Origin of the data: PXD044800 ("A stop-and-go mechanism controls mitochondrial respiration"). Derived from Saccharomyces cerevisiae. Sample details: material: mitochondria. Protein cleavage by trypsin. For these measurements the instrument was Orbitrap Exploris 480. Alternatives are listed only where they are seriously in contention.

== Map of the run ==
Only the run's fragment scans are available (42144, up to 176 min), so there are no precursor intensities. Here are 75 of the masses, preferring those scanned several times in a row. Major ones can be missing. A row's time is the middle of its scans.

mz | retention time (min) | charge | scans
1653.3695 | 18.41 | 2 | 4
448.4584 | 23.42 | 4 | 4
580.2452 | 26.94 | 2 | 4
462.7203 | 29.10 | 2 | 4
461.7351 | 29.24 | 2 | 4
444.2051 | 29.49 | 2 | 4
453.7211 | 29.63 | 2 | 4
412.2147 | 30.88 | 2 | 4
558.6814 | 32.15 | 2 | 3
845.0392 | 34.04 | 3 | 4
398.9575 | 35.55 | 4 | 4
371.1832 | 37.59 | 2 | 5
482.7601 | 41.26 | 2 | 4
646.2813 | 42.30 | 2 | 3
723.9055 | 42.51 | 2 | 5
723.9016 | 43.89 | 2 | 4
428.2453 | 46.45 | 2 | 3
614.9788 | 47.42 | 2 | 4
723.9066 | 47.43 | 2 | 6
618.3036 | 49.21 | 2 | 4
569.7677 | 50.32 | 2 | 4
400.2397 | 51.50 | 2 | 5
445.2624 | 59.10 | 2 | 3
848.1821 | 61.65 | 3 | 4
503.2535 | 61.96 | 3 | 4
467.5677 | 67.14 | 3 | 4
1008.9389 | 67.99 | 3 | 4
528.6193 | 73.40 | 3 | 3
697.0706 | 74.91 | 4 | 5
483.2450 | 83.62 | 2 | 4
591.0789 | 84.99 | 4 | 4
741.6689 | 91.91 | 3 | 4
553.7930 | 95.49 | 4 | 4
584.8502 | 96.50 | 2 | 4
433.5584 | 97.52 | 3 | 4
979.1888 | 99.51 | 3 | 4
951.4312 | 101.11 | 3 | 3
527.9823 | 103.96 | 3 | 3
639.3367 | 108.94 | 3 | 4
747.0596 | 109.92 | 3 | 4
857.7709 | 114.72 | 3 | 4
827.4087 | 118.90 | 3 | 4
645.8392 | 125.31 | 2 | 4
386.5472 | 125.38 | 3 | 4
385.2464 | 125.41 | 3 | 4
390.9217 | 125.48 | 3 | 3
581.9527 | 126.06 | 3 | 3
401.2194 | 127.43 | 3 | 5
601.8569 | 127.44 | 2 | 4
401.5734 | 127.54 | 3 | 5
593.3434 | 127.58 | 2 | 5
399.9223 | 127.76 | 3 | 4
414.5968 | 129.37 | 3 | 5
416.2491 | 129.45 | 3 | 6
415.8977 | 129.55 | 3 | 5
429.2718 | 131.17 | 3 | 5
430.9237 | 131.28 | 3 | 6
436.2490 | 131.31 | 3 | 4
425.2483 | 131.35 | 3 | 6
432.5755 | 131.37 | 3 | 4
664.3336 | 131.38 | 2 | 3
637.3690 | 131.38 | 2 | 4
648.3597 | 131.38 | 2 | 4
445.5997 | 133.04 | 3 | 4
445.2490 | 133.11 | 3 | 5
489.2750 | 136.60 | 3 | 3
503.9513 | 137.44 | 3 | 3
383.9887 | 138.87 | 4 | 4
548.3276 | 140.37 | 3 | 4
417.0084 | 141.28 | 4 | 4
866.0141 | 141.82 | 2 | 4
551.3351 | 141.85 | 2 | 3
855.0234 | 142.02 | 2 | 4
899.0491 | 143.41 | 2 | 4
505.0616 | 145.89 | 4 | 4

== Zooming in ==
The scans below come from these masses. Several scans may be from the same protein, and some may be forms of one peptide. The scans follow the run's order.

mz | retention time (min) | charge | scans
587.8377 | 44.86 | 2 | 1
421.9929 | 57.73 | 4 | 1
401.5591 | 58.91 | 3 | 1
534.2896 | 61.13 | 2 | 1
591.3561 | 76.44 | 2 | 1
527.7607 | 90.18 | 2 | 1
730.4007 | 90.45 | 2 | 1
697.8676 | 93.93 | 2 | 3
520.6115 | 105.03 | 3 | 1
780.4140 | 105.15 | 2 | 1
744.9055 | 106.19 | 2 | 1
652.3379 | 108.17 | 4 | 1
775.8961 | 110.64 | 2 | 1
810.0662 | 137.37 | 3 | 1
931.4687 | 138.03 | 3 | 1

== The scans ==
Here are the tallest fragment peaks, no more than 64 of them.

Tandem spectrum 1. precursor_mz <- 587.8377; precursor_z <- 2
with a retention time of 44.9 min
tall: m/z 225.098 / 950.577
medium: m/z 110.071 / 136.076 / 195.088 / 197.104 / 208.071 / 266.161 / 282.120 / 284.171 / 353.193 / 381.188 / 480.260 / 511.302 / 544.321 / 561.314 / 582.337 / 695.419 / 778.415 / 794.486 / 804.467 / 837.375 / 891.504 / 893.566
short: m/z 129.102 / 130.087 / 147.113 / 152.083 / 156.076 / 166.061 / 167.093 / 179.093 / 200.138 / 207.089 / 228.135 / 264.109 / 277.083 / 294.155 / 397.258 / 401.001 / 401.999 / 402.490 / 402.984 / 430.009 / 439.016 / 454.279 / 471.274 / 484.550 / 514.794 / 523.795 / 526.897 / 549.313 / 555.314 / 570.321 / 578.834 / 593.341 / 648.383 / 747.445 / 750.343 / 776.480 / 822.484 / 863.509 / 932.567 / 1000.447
Proposed peptide: SHGVVIAGGIHK
Confidence in the match: 99%
Peak identities: H immonium 110.071, y1-18 129.102, y1-17 130.087, y1 147.113, internal HG-28 167.093, internal HG 195.088, a2 197.104, b2-18 207.089, b2 225.098, internal GGI 228.135, b3-18 264.109, y2-18 266.161, b3 282.120, y2 284.171, internal HGV 294.155, a4 353.193, b4 381.188, y3 397.258, y4 454.279, b5 480.260, y5 511.302, y11^2 544.321, p-18^2 578.834, y6 582.337, b6 593.341, y7 695.419, b9 778.415, y8 794.486, a10 863.509, b10 891.504, y9 893.566, y10 950.577

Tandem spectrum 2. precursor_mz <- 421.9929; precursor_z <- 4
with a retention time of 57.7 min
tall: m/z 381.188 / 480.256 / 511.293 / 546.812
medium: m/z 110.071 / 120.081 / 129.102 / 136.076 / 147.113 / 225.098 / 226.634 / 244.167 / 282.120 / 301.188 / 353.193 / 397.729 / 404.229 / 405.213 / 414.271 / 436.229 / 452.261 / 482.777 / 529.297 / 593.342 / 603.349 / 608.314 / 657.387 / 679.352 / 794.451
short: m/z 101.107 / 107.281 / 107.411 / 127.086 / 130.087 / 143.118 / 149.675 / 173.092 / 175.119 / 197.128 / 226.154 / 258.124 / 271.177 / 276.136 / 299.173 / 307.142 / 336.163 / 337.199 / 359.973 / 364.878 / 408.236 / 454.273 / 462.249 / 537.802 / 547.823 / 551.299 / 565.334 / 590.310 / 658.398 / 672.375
Against scan 1, this peptide measures about 510.28 Da heavier. Recurring here: scan 1's b2, b3, b4, b5, b6 and y1. Moved by the same mass: that scan's y2 to 794.451 (y7 here).
Proposed peptide: SHGVVIAGGIHKDIGPK
Confidence in the match: 99%
Peak identities: K immonium 101.107, H immonium 110.071, y1-18 129.102, y1-17 130.087, y1 147.113, b2 225.098, y2-18 226.154, y2 244.167, b3 282.120, internal IAGG 299.173, y3 301.188, a4 353.193, y11^3 364.878, b4 381.188, y7^2 397.729, y4 414.271, a5 452.261, y8^2 454.273, b5-18 462.249, b5 480.256, y9^2 482.777, y10^2 511.293, y5 529.297, y11-18^2 537.802, y11^2 546.812, b6 593.342, y12^2 603.349, y6 657.387, y7 794.451

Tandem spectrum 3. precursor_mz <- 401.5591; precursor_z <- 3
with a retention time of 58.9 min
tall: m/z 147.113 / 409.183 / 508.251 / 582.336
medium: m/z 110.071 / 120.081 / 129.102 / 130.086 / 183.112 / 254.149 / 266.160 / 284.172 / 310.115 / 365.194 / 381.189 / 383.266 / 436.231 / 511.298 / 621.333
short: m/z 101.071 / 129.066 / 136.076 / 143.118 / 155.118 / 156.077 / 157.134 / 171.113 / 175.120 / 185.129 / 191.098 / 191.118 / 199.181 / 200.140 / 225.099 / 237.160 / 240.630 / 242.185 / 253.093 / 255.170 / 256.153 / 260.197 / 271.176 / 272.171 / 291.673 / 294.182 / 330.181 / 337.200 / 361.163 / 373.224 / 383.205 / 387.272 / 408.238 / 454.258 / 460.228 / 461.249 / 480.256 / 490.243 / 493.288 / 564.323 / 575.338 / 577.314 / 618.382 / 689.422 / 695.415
Compared with scan 1, the neutral mass is about 27.99 Da heavier. Shared peaks include that scan's y1, y2, y5, y6 and y7. Shifted by that mass: that scan's b2 to 253.093, b3 to 310.115, b4 to 409.183, b5 to 508.251, b6 to 621.333.
Proposed peptide: [+27.9949]-SHGVVIAGGIHK
Confidence in the match: 90%
Peak identities: internal AG-28 101.071, H immonium 110.071, internal AG 129.066, y1-18 129.102, y1-17 130.086, internal GI-28 143.118, y1 147.113, internal IA-28 157.134, internal GI 171.113, internal IA 185.129, a2 225.099, b2 253.093, y5^2 256.153, y2-18 266.160, y2 284.172, y6^2 291.673, b3 310.115, internal GGIH 365.194, a4 381.189, internal VVIA 383.266, b4 409.183, a5 480.256, b5-18 490.243, b5 508.251, y5 511.298, y6 582.336, b6 621.333, y7 695.415

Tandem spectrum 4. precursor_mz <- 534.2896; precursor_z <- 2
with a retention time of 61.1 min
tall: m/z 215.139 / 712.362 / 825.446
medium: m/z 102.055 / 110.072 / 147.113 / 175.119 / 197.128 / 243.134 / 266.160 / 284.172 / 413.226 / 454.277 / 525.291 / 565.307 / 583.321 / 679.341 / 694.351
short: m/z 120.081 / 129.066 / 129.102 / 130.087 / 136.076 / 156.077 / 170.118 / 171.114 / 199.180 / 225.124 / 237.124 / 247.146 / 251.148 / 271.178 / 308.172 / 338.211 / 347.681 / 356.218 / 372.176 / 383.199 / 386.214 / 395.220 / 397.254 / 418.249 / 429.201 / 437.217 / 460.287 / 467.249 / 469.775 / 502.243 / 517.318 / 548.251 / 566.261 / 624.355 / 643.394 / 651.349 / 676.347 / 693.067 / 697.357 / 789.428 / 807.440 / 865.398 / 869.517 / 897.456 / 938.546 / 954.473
Proposed peptide: EILEEGLHK
Confidence in the match: 99%
Peak identities: a1 102.055, H immonium 110.072, y1-18 129.102, y1-17 130.087, y1 147.113, internal GL 171.114, a2 215.139, b2-18 225.124, b2 243.134, y2-18 266.160, y2 284.172, internal GLH 308.172, b3-18 338.211, y6-18^2 347.681, b3 356.218, internal LEE 372.176, y3 397.254, y7^2 413.226, internal LEEG 429.201, internal EGLH 437.217, y4 454.277, b4-18 467.249, p-18^2 525.291, y5-18 565.307, y5 583.321, y6-18 694.351, y6 712.362, y7-18 807.440, y7 825.446

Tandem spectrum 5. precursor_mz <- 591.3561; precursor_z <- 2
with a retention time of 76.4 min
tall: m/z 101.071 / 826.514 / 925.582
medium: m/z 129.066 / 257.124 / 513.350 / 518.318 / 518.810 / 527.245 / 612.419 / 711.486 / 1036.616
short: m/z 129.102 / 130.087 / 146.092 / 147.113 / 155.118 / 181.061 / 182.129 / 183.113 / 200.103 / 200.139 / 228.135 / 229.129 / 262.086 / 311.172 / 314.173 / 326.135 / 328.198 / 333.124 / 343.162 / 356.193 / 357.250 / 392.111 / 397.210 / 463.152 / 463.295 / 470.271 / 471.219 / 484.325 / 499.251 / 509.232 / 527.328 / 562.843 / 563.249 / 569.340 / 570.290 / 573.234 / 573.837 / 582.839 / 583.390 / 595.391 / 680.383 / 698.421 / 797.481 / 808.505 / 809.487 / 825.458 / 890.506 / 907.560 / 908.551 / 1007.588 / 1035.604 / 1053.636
Proposed peptide: GAQVDVVRPLK
Confidence in the match: 99%
Peak identities: a2 101.071, b2 129.066, y1-18 129.102, y1-17 130.087, y1 147.113, internal AQ 200.103, internal QV-28 200.139, internal QV 228.135, a3 229.129, b3 257.124, internal VDV 314.173, a4 328.198, internal QVD 343.162, b4 356.193, y3 357.250, y8^2 463.295, internal DVVR 470.271, b5 471.219, y4 513.350, y9-18^2 518.318, y9-17^2 518.810, y9^2 527.328, y10^2 562.843, b6 570.290, p-17^2 582.839, y5-17 595.391, y5 612.419, y6 711.486, y7-18 808.505, y7-17 809.487, b8 825.458, y7 826.514, y8-17 908.551, y8 925.582, b10 1035.604, y9-17 1036.616, y9 1053.636

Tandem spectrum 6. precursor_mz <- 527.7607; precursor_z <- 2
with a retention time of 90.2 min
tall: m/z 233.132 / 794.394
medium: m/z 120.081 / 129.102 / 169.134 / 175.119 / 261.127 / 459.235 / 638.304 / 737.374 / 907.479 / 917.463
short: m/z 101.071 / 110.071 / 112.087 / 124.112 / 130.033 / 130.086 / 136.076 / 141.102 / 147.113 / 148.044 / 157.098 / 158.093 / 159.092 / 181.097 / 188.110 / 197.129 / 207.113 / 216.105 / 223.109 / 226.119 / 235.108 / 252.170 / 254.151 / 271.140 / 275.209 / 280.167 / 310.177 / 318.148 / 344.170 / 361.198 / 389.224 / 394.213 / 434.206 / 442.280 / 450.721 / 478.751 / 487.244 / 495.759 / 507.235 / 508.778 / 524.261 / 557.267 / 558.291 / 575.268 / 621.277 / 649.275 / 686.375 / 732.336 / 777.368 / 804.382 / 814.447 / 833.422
Proposed peptide: M[+15.9949]LRM[+57.0215]STSR
Confidence in the match: 40%
Peak identities: R-17 immonium 112.087, y1-17 158.093, y1 175.119, b2-64 197.129, a2 233.132, b2 261.127, p-64^2 495.759, y6-17 777.368, y6 794.394, y7 907.479

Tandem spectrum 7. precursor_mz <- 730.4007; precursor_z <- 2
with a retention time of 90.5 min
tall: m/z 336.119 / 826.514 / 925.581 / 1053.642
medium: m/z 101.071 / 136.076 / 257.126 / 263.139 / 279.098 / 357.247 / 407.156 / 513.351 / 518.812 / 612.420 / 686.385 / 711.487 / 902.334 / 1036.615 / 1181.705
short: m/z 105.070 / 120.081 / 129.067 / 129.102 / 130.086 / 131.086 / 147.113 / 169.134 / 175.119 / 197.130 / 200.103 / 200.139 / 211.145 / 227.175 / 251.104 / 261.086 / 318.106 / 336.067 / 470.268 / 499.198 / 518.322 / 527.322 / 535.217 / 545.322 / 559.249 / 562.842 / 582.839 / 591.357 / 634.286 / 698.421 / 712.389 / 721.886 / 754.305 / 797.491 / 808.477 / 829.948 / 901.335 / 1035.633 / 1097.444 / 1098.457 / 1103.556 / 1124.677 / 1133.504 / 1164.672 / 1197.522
Relative to scan 5, the neutral mass is about 278.09 Da heavier. The peaks in common include scan 5's y4, y5, y6, y7, y8, y9, y9^2 and y10^2. Moved by the same mass: scan 5's b2 to 407.156 (b4 here), b3 to 535.217 (b5 here), b4 to 634.286 (b6 here), b8 to 1103.556 (b10 here).
Proposed peptide: [+27.9949]-SYGAQVDVVRPLK
Confidence in the match: 85%
Peak identities: Q immonium 101.071, internal GA 129.067, y1-18 129.102, y1-17 130.086, Y immonium 136.076, y1 147.113, internal AQ 200.103, internal PL 211.145, a2 251.104, internal GAQ 257.126, b2-18 261.086, b2 279.098, b3-18 318.106, b3 336.119, y3 357.247, b4 407.156, y4 513.351, y9-18^2 518.322, y9-17^2 518.812, y9^2 527.322, b5 535.217, y10^2 562.842, y11-17^2 582.839, y11^2 591.357, y5 612.420, b6 634.286, y6 711.487, p-17^2 721.886, y7 826.514, y8 925.581, y9-18 1035.633, y9-17 1036.615, y9 1053.642, b10 1103.556, y10 1124.677, y11-17 1164.672, y11 1181.705

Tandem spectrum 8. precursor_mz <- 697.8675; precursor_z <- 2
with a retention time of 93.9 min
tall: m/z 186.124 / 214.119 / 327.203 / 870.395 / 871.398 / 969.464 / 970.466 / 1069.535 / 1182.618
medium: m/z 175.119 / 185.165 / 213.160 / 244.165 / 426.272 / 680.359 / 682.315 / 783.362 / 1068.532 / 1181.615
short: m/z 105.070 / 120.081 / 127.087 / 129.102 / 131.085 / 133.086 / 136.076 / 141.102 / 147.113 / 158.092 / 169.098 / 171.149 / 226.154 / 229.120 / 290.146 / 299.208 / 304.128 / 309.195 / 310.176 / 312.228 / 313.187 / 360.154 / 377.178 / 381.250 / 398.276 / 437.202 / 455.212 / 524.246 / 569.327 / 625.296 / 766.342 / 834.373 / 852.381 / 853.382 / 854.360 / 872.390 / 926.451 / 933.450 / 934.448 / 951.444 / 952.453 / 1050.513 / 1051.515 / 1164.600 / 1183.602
Proposed peptide: NVLVVSTGTFSDR
Confidence in the match: 99%
Peak identities: F immonium 120.081, y1-17 158.092, y1 175.119, internal VL-28 185.165, a2 186.124, internal VL 213.160, b2 214.119, y2 290.146, a3 299.208, b3-18 309.195, b3-17 310.176, internal VLV 312.228, b3 327.203, y3-17 360.154, y3 377.178, a4 398.276, b4 426.272, y4 524.246, y5 625.296, y6 682.315, y7-17 766.342, y7 783.362, y8-18 852.381, y8 870.395, y8 M+1 871.398, y9 969.464, y10-18 1050.513, y10 1068.532, y11 1181.615

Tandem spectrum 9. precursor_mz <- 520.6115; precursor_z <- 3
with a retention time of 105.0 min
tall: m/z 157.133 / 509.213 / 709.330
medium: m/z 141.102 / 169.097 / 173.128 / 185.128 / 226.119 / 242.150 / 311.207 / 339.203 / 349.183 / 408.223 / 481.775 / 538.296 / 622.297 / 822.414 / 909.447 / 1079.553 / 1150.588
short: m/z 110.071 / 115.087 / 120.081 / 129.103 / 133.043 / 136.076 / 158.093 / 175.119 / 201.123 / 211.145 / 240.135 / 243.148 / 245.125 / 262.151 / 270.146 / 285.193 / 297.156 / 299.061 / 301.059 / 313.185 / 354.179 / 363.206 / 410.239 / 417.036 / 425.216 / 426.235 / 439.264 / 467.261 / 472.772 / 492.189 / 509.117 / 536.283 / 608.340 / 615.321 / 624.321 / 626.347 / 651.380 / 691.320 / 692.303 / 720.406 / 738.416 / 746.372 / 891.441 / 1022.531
Proposed peptide: AIGAPAGLSISLC[+57.0215]SSR
Confidence in the match: 99%
Peak identities: C(cam) immonium 133.043, internal AP-28 141.102, a2 157.133, y1-17 158.093, internal AP 169.097, internal LS-28 173.128, y1 175.119, b2 185.128, internal LS 201.123, internal GAP 226.119, internal APA 240.135, b3 242.150, y2-17 245.125, y2 262.151, a4 285.193, internal GAPA 297.156, b4 313.185, internal IGAP 339.203, y3 349.183, b5 410.239, internal PAGLS 426.235, y4-17 492.189, y4 509.213, b7 538.296, y12-18^2 615.321, y5 622.297, y12^2 624.321, b8 651.380, y6-18 691.320, y6-17 692.303, y6 709.330, b9-18 720.406, b9 738.416, y7 822.414, y8-18 891.441, y8 909.447, y9 1022.531, y10 1079.553, y11 1150.588

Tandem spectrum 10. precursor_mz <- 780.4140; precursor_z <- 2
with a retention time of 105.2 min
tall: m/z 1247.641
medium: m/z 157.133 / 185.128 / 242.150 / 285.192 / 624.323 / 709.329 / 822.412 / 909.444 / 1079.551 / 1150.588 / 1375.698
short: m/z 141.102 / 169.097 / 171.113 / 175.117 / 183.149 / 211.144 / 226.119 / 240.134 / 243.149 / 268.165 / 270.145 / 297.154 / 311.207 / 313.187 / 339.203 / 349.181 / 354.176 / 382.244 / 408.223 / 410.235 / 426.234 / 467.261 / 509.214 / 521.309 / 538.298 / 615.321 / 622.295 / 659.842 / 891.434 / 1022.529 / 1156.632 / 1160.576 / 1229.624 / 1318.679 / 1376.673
Same neutral mass as scan 9, at another charge and at about the same time. The peaks in common include that scan's y5, y6, y7, y8, y9, y10, y11 and y12^2.
Proposed peptide: AIGAPAGLSISLC[+57.0215]SSR
Confidence in the match: 99%
Peak identities: internal AP-28 141.102, a2 157.133, internal AP 169.097, internal IG 171.113, y1 175.117, b2 185.128, internal GAP 226.119, internal APA 240.134, b3 242.150, a4 285.192, internal GAPA 297.154, b4 313.187, internal IGAP 339.203, y3 349.181, a5 382.244, b5 410.235, internal PAGLS 426.234, y4 509.214, b7 538.298, y12-18^2 615.321, y5 622.295, y12^2 624.323, y13^2 659.842, y6 709.329, y7 822.412, y8-18 891.434, y8 909.444, y9 1022.529, y10 1079.551, y11 1150.588, y12-18 1229.624, y12 1247.641, y13 1318.679, y14 1375.698

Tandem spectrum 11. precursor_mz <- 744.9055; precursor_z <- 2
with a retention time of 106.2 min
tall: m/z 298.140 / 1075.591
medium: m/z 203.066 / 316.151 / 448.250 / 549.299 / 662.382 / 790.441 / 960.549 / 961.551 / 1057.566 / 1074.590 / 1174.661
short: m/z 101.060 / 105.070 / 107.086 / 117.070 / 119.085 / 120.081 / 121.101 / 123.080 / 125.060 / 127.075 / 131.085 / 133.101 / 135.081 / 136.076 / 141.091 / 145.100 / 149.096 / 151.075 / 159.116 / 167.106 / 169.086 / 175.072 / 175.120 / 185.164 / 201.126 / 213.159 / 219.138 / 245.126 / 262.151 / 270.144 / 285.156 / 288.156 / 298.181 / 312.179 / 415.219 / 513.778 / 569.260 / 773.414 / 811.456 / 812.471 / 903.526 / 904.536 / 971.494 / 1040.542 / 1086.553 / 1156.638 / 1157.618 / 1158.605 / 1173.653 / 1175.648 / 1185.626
Proposed peptide: DSLVNGLQLTSVSR
Confidence in the match: 99%
Peak identities: a2 175.072, y1 175.120, internal LV-28 185.164, b2 203.066, internal LV 213.159, y2-17 245.126, y2 262.151, internal NGL 285.156, a3 288.156, b3-18 298.140, b3 316.151, b4 415.219, y4 448.250, y5 549.299, b6-17 569.260, y6 662.382, y7-17 773.414, y7 790.441, y8 903.526, y9 960.549, y10-17 1057.566, y10 1074.590, y11-17 1156.638, y11 1173.653

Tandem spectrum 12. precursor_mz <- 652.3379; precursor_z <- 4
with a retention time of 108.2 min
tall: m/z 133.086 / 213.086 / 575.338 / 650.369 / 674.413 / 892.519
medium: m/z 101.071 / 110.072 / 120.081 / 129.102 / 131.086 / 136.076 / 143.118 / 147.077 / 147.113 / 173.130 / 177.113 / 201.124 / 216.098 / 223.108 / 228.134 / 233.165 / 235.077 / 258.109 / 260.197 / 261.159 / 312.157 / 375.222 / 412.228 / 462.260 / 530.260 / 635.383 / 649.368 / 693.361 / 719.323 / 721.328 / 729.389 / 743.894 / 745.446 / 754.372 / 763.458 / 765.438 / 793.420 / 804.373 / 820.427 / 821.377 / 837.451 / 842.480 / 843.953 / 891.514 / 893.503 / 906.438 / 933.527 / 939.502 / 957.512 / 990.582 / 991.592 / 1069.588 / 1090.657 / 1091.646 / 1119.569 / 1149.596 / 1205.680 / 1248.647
Proposed peptide: LSQNSYGAVTVTHVDTSTAVLSDLK
Confidence in the match: 99%
Peak identities: Q immonium 101.071, H immonium 110.072, y1-18 129.102, Y immonium 136.076, y1 147.113, a2 173.130, b2 201.124, internal GAV 228.134, y2 260.197, b3-17 312.157, y3 375.222, y4 462.260, b5 530.260, y5 575.338, y6 674.413, y13^2 693.361, y14^2 743.894, y7 745.446, y15^2 793.420, b8 821.377, y16^2 843.953, y9 933.527, y19^2 957.512, y11 1149.596, y12 1248.647

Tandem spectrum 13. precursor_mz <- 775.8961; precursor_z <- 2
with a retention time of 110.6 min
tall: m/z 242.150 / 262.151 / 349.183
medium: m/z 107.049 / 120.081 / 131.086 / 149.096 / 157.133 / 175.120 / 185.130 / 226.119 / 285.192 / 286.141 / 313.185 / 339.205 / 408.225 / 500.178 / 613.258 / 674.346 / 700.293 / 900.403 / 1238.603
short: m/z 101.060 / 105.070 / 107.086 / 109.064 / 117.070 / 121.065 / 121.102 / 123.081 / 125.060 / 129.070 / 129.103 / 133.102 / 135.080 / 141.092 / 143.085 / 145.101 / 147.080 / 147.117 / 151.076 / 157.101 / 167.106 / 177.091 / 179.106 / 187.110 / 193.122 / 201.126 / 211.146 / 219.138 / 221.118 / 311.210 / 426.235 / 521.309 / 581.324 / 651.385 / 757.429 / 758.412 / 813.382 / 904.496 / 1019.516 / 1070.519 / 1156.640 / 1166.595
Relative to scan 9, the neutral mass is about 9.04 Da lighter. The peaks in common include scan 9's b2, b3, b4, b8, y1, y2 and y3. Moved by the same mass: that scan's y4 to 500.178, y5 to 613.258, y6 to 700.293, y7 to 813.382, y8 to 900.403.
Proposed peptide: AIGAPAGLSISLC[+47.9847]SSR
Confidence in the match: 90%
Peak identities: a2 157.133, y1 175.120, b2 185.130, internal GAP 226.119, b3 242.150, y2 262.151, a4 285.192, b4 313.185, internal IGAP 339.205, y3 349.183, internal PAGLS 426.235, y4 500.178, y5 613.258, b8 651.385, y6 700.293, y7 813.382, y8 900.403, y10 1070.519, y12 1238.603

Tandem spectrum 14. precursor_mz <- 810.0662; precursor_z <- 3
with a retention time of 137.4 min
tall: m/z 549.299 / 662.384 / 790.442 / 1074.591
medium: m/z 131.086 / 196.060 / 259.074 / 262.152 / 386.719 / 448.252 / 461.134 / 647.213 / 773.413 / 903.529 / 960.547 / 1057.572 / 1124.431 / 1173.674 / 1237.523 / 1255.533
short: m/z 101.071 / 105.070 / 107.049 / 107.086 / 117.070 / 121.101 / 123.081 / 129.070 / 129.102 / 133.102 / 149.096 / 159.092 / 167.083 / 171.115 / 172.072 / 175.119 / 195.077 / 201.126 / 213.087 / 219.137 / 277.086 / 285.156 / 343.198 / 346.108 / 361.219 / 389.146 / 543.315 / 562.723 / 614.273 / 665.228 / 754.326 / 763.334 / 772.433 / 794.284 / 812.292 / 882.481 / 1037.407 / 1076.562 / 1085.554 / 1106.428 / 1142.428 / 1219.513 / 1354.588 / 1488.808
Compared with scan 11, this peptide measures about 939.38 Da heavier. Shared peaks include that scan's y4, y5, y6, y7, y8, y9, y10 and y11. Shifted by that mass: that scan's b3 to 1255.533 (b10 here), b4 to 1354.588 (b11 here).
Proposed peptide: EM[+15.9949]SDWFKDSLVNGLQLTSVSR
Confidence in the match: 99%
Peak identities: Q immonium 101.071, W immonium 159.092, internal GL 171.115, internal NG 172.072, y1 175.119, internal SL 201.126, b2-64 213.087, b2-18 259.074, y2 262.152, b2 277.086, internal NGL 285.156, internal QLT 343.198, b3-18 346.108, y3 361.219, y7-18^2 386.719, internal SDW 389.146, y4 448.252, b4-18 461.134, y5 549.299, b9-18^2 562.723, b5-18 647.213, y6 662.384, b5 665.228, b13-18^2 754.326, b13^2 763.334, y7-18 772.433, y7-17 773.413, y7 790.442, b6-18 794.284, b6 812.292, y16^2 882.481, y8 903.529, y9 960.547, b8-18 1037.407, y10-17 1057.572, y10 1074.591, y19^2 1076.562, b9-18 1124.431, y11 1173.674, b10-18 1237.523, b10 1255.533, b11 1354.588, y14 1488.808

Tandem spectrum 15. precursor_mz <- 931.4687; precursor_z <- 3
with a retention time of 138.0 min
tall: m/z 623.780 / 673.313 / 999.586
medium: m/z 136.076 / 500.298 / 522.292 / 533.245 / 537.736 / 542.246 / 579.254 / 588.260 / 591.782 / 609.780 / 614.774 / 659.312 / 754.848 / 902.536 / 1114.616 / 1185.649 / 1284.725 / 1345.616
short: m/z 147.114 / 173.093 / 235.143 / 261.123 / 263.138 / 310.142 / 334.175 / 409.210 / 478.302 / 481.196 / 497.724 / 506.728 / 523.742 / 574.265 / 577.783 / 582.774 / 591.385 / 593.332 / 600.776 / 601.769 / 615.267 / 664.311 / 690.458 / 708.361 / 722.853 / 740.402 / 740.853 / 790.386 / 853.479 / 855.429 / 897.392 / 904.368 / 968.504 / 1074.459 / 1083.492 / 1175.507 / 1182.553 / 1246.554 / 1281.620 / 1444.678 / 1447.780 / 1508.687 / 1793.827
Proposed peptide: YPSNM[+15.9949]SAHGLTAVYVADPPDVIAFLK
Confidence in the match: 99%
Peak identities: Y immonium 136.076, y1 147.114, internal TA 173.093, internal VY-28 235.143, b2 261.123, internal VY 263.138, internal DPP 310.142, internal AVY 334.175, internal PPDV 409.210, y4 478.302, b9^2 481.196, y9^2 500.298, internal PPDVI 522.292, b10^2 537.736, b11-18^2 579.254, b11^2 588.260, y5 591.385, y11^2 593.332, b12-18^2 614.774, b12-17^2 615.267, b12^2 623.780, b13-18^2 664.311, b13^2 673.313, y6 690.458, b14^2 754.848, y8 902.536, b8 904.368, y9 999.586, b10 1074.459, y10 1114.616, b11 1175.507, b12-64 1182.553, y11 1185.649, b12 1246.554, b13-64 1281.620, y12 1284.725, b13 1345.616, b14-64 1444.678, y13 1447.780, b14 1508.687, b17 1793.827

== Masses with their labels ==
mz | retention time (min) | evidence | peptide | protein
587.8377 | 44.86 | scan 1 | SHGVVIAGGIHK | AGX1
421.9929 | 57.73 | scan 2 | SHGVVIAGGIHKDIGPK | AGX1
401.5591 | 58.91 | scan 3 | [+27.9949]-SHGVVIAGGIHK | AGX1
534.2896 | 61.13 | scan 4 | EILEEGLHK | AGX1
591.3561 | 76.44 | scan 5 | GAQVDVVRPLK | AGX1
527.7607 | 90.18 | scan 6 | M[+15.9949]LRM[+57.0215]STSR (only a guess) | RSM23, if the peptide is right
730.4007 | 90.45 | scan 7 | [+27.9949]-SYGAQVDVVRPLK | AGX1
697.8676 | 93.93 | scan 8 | NVLVVSTGTFSDR | AGX1
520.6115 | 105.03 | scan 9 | AIGAPAGLSISLC[+57.0215]SSR | AGX1
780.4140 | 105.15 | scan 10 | AIGAPAGLSISLC[+57.0215]SSR | AGX1
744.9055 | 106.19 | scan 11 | DSLVNGLQLTSVSR | AGX1
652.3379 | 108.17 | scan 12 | LSQNSYGAVTVTHVDTSTAVLSDLK | AGX1
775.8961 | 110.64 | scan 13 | AIGAPAGLSISLC[+47.9847]SSR | AGX1
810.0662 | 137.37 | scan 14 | EM[+15.9949]SDWFKDSLVNGLQLTSVSR | AGX1
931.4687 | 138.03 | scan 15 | YPSNM[+15.9949]SAHGLTAVYVADPPDVIAFLK | AGX1

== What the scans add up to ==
- Scans 1, 2, 3, 4, 5, 7, 8, 9, 10, 11, 12, 13, 14 and 15: 11 peptides of Alanine--glyoxylate aminotransferase 1 (AGX1, P43567). These scans cover residues 88-100, 107-119, 133-157, 202-217, 273-281 and 288-351 of its 385 residues.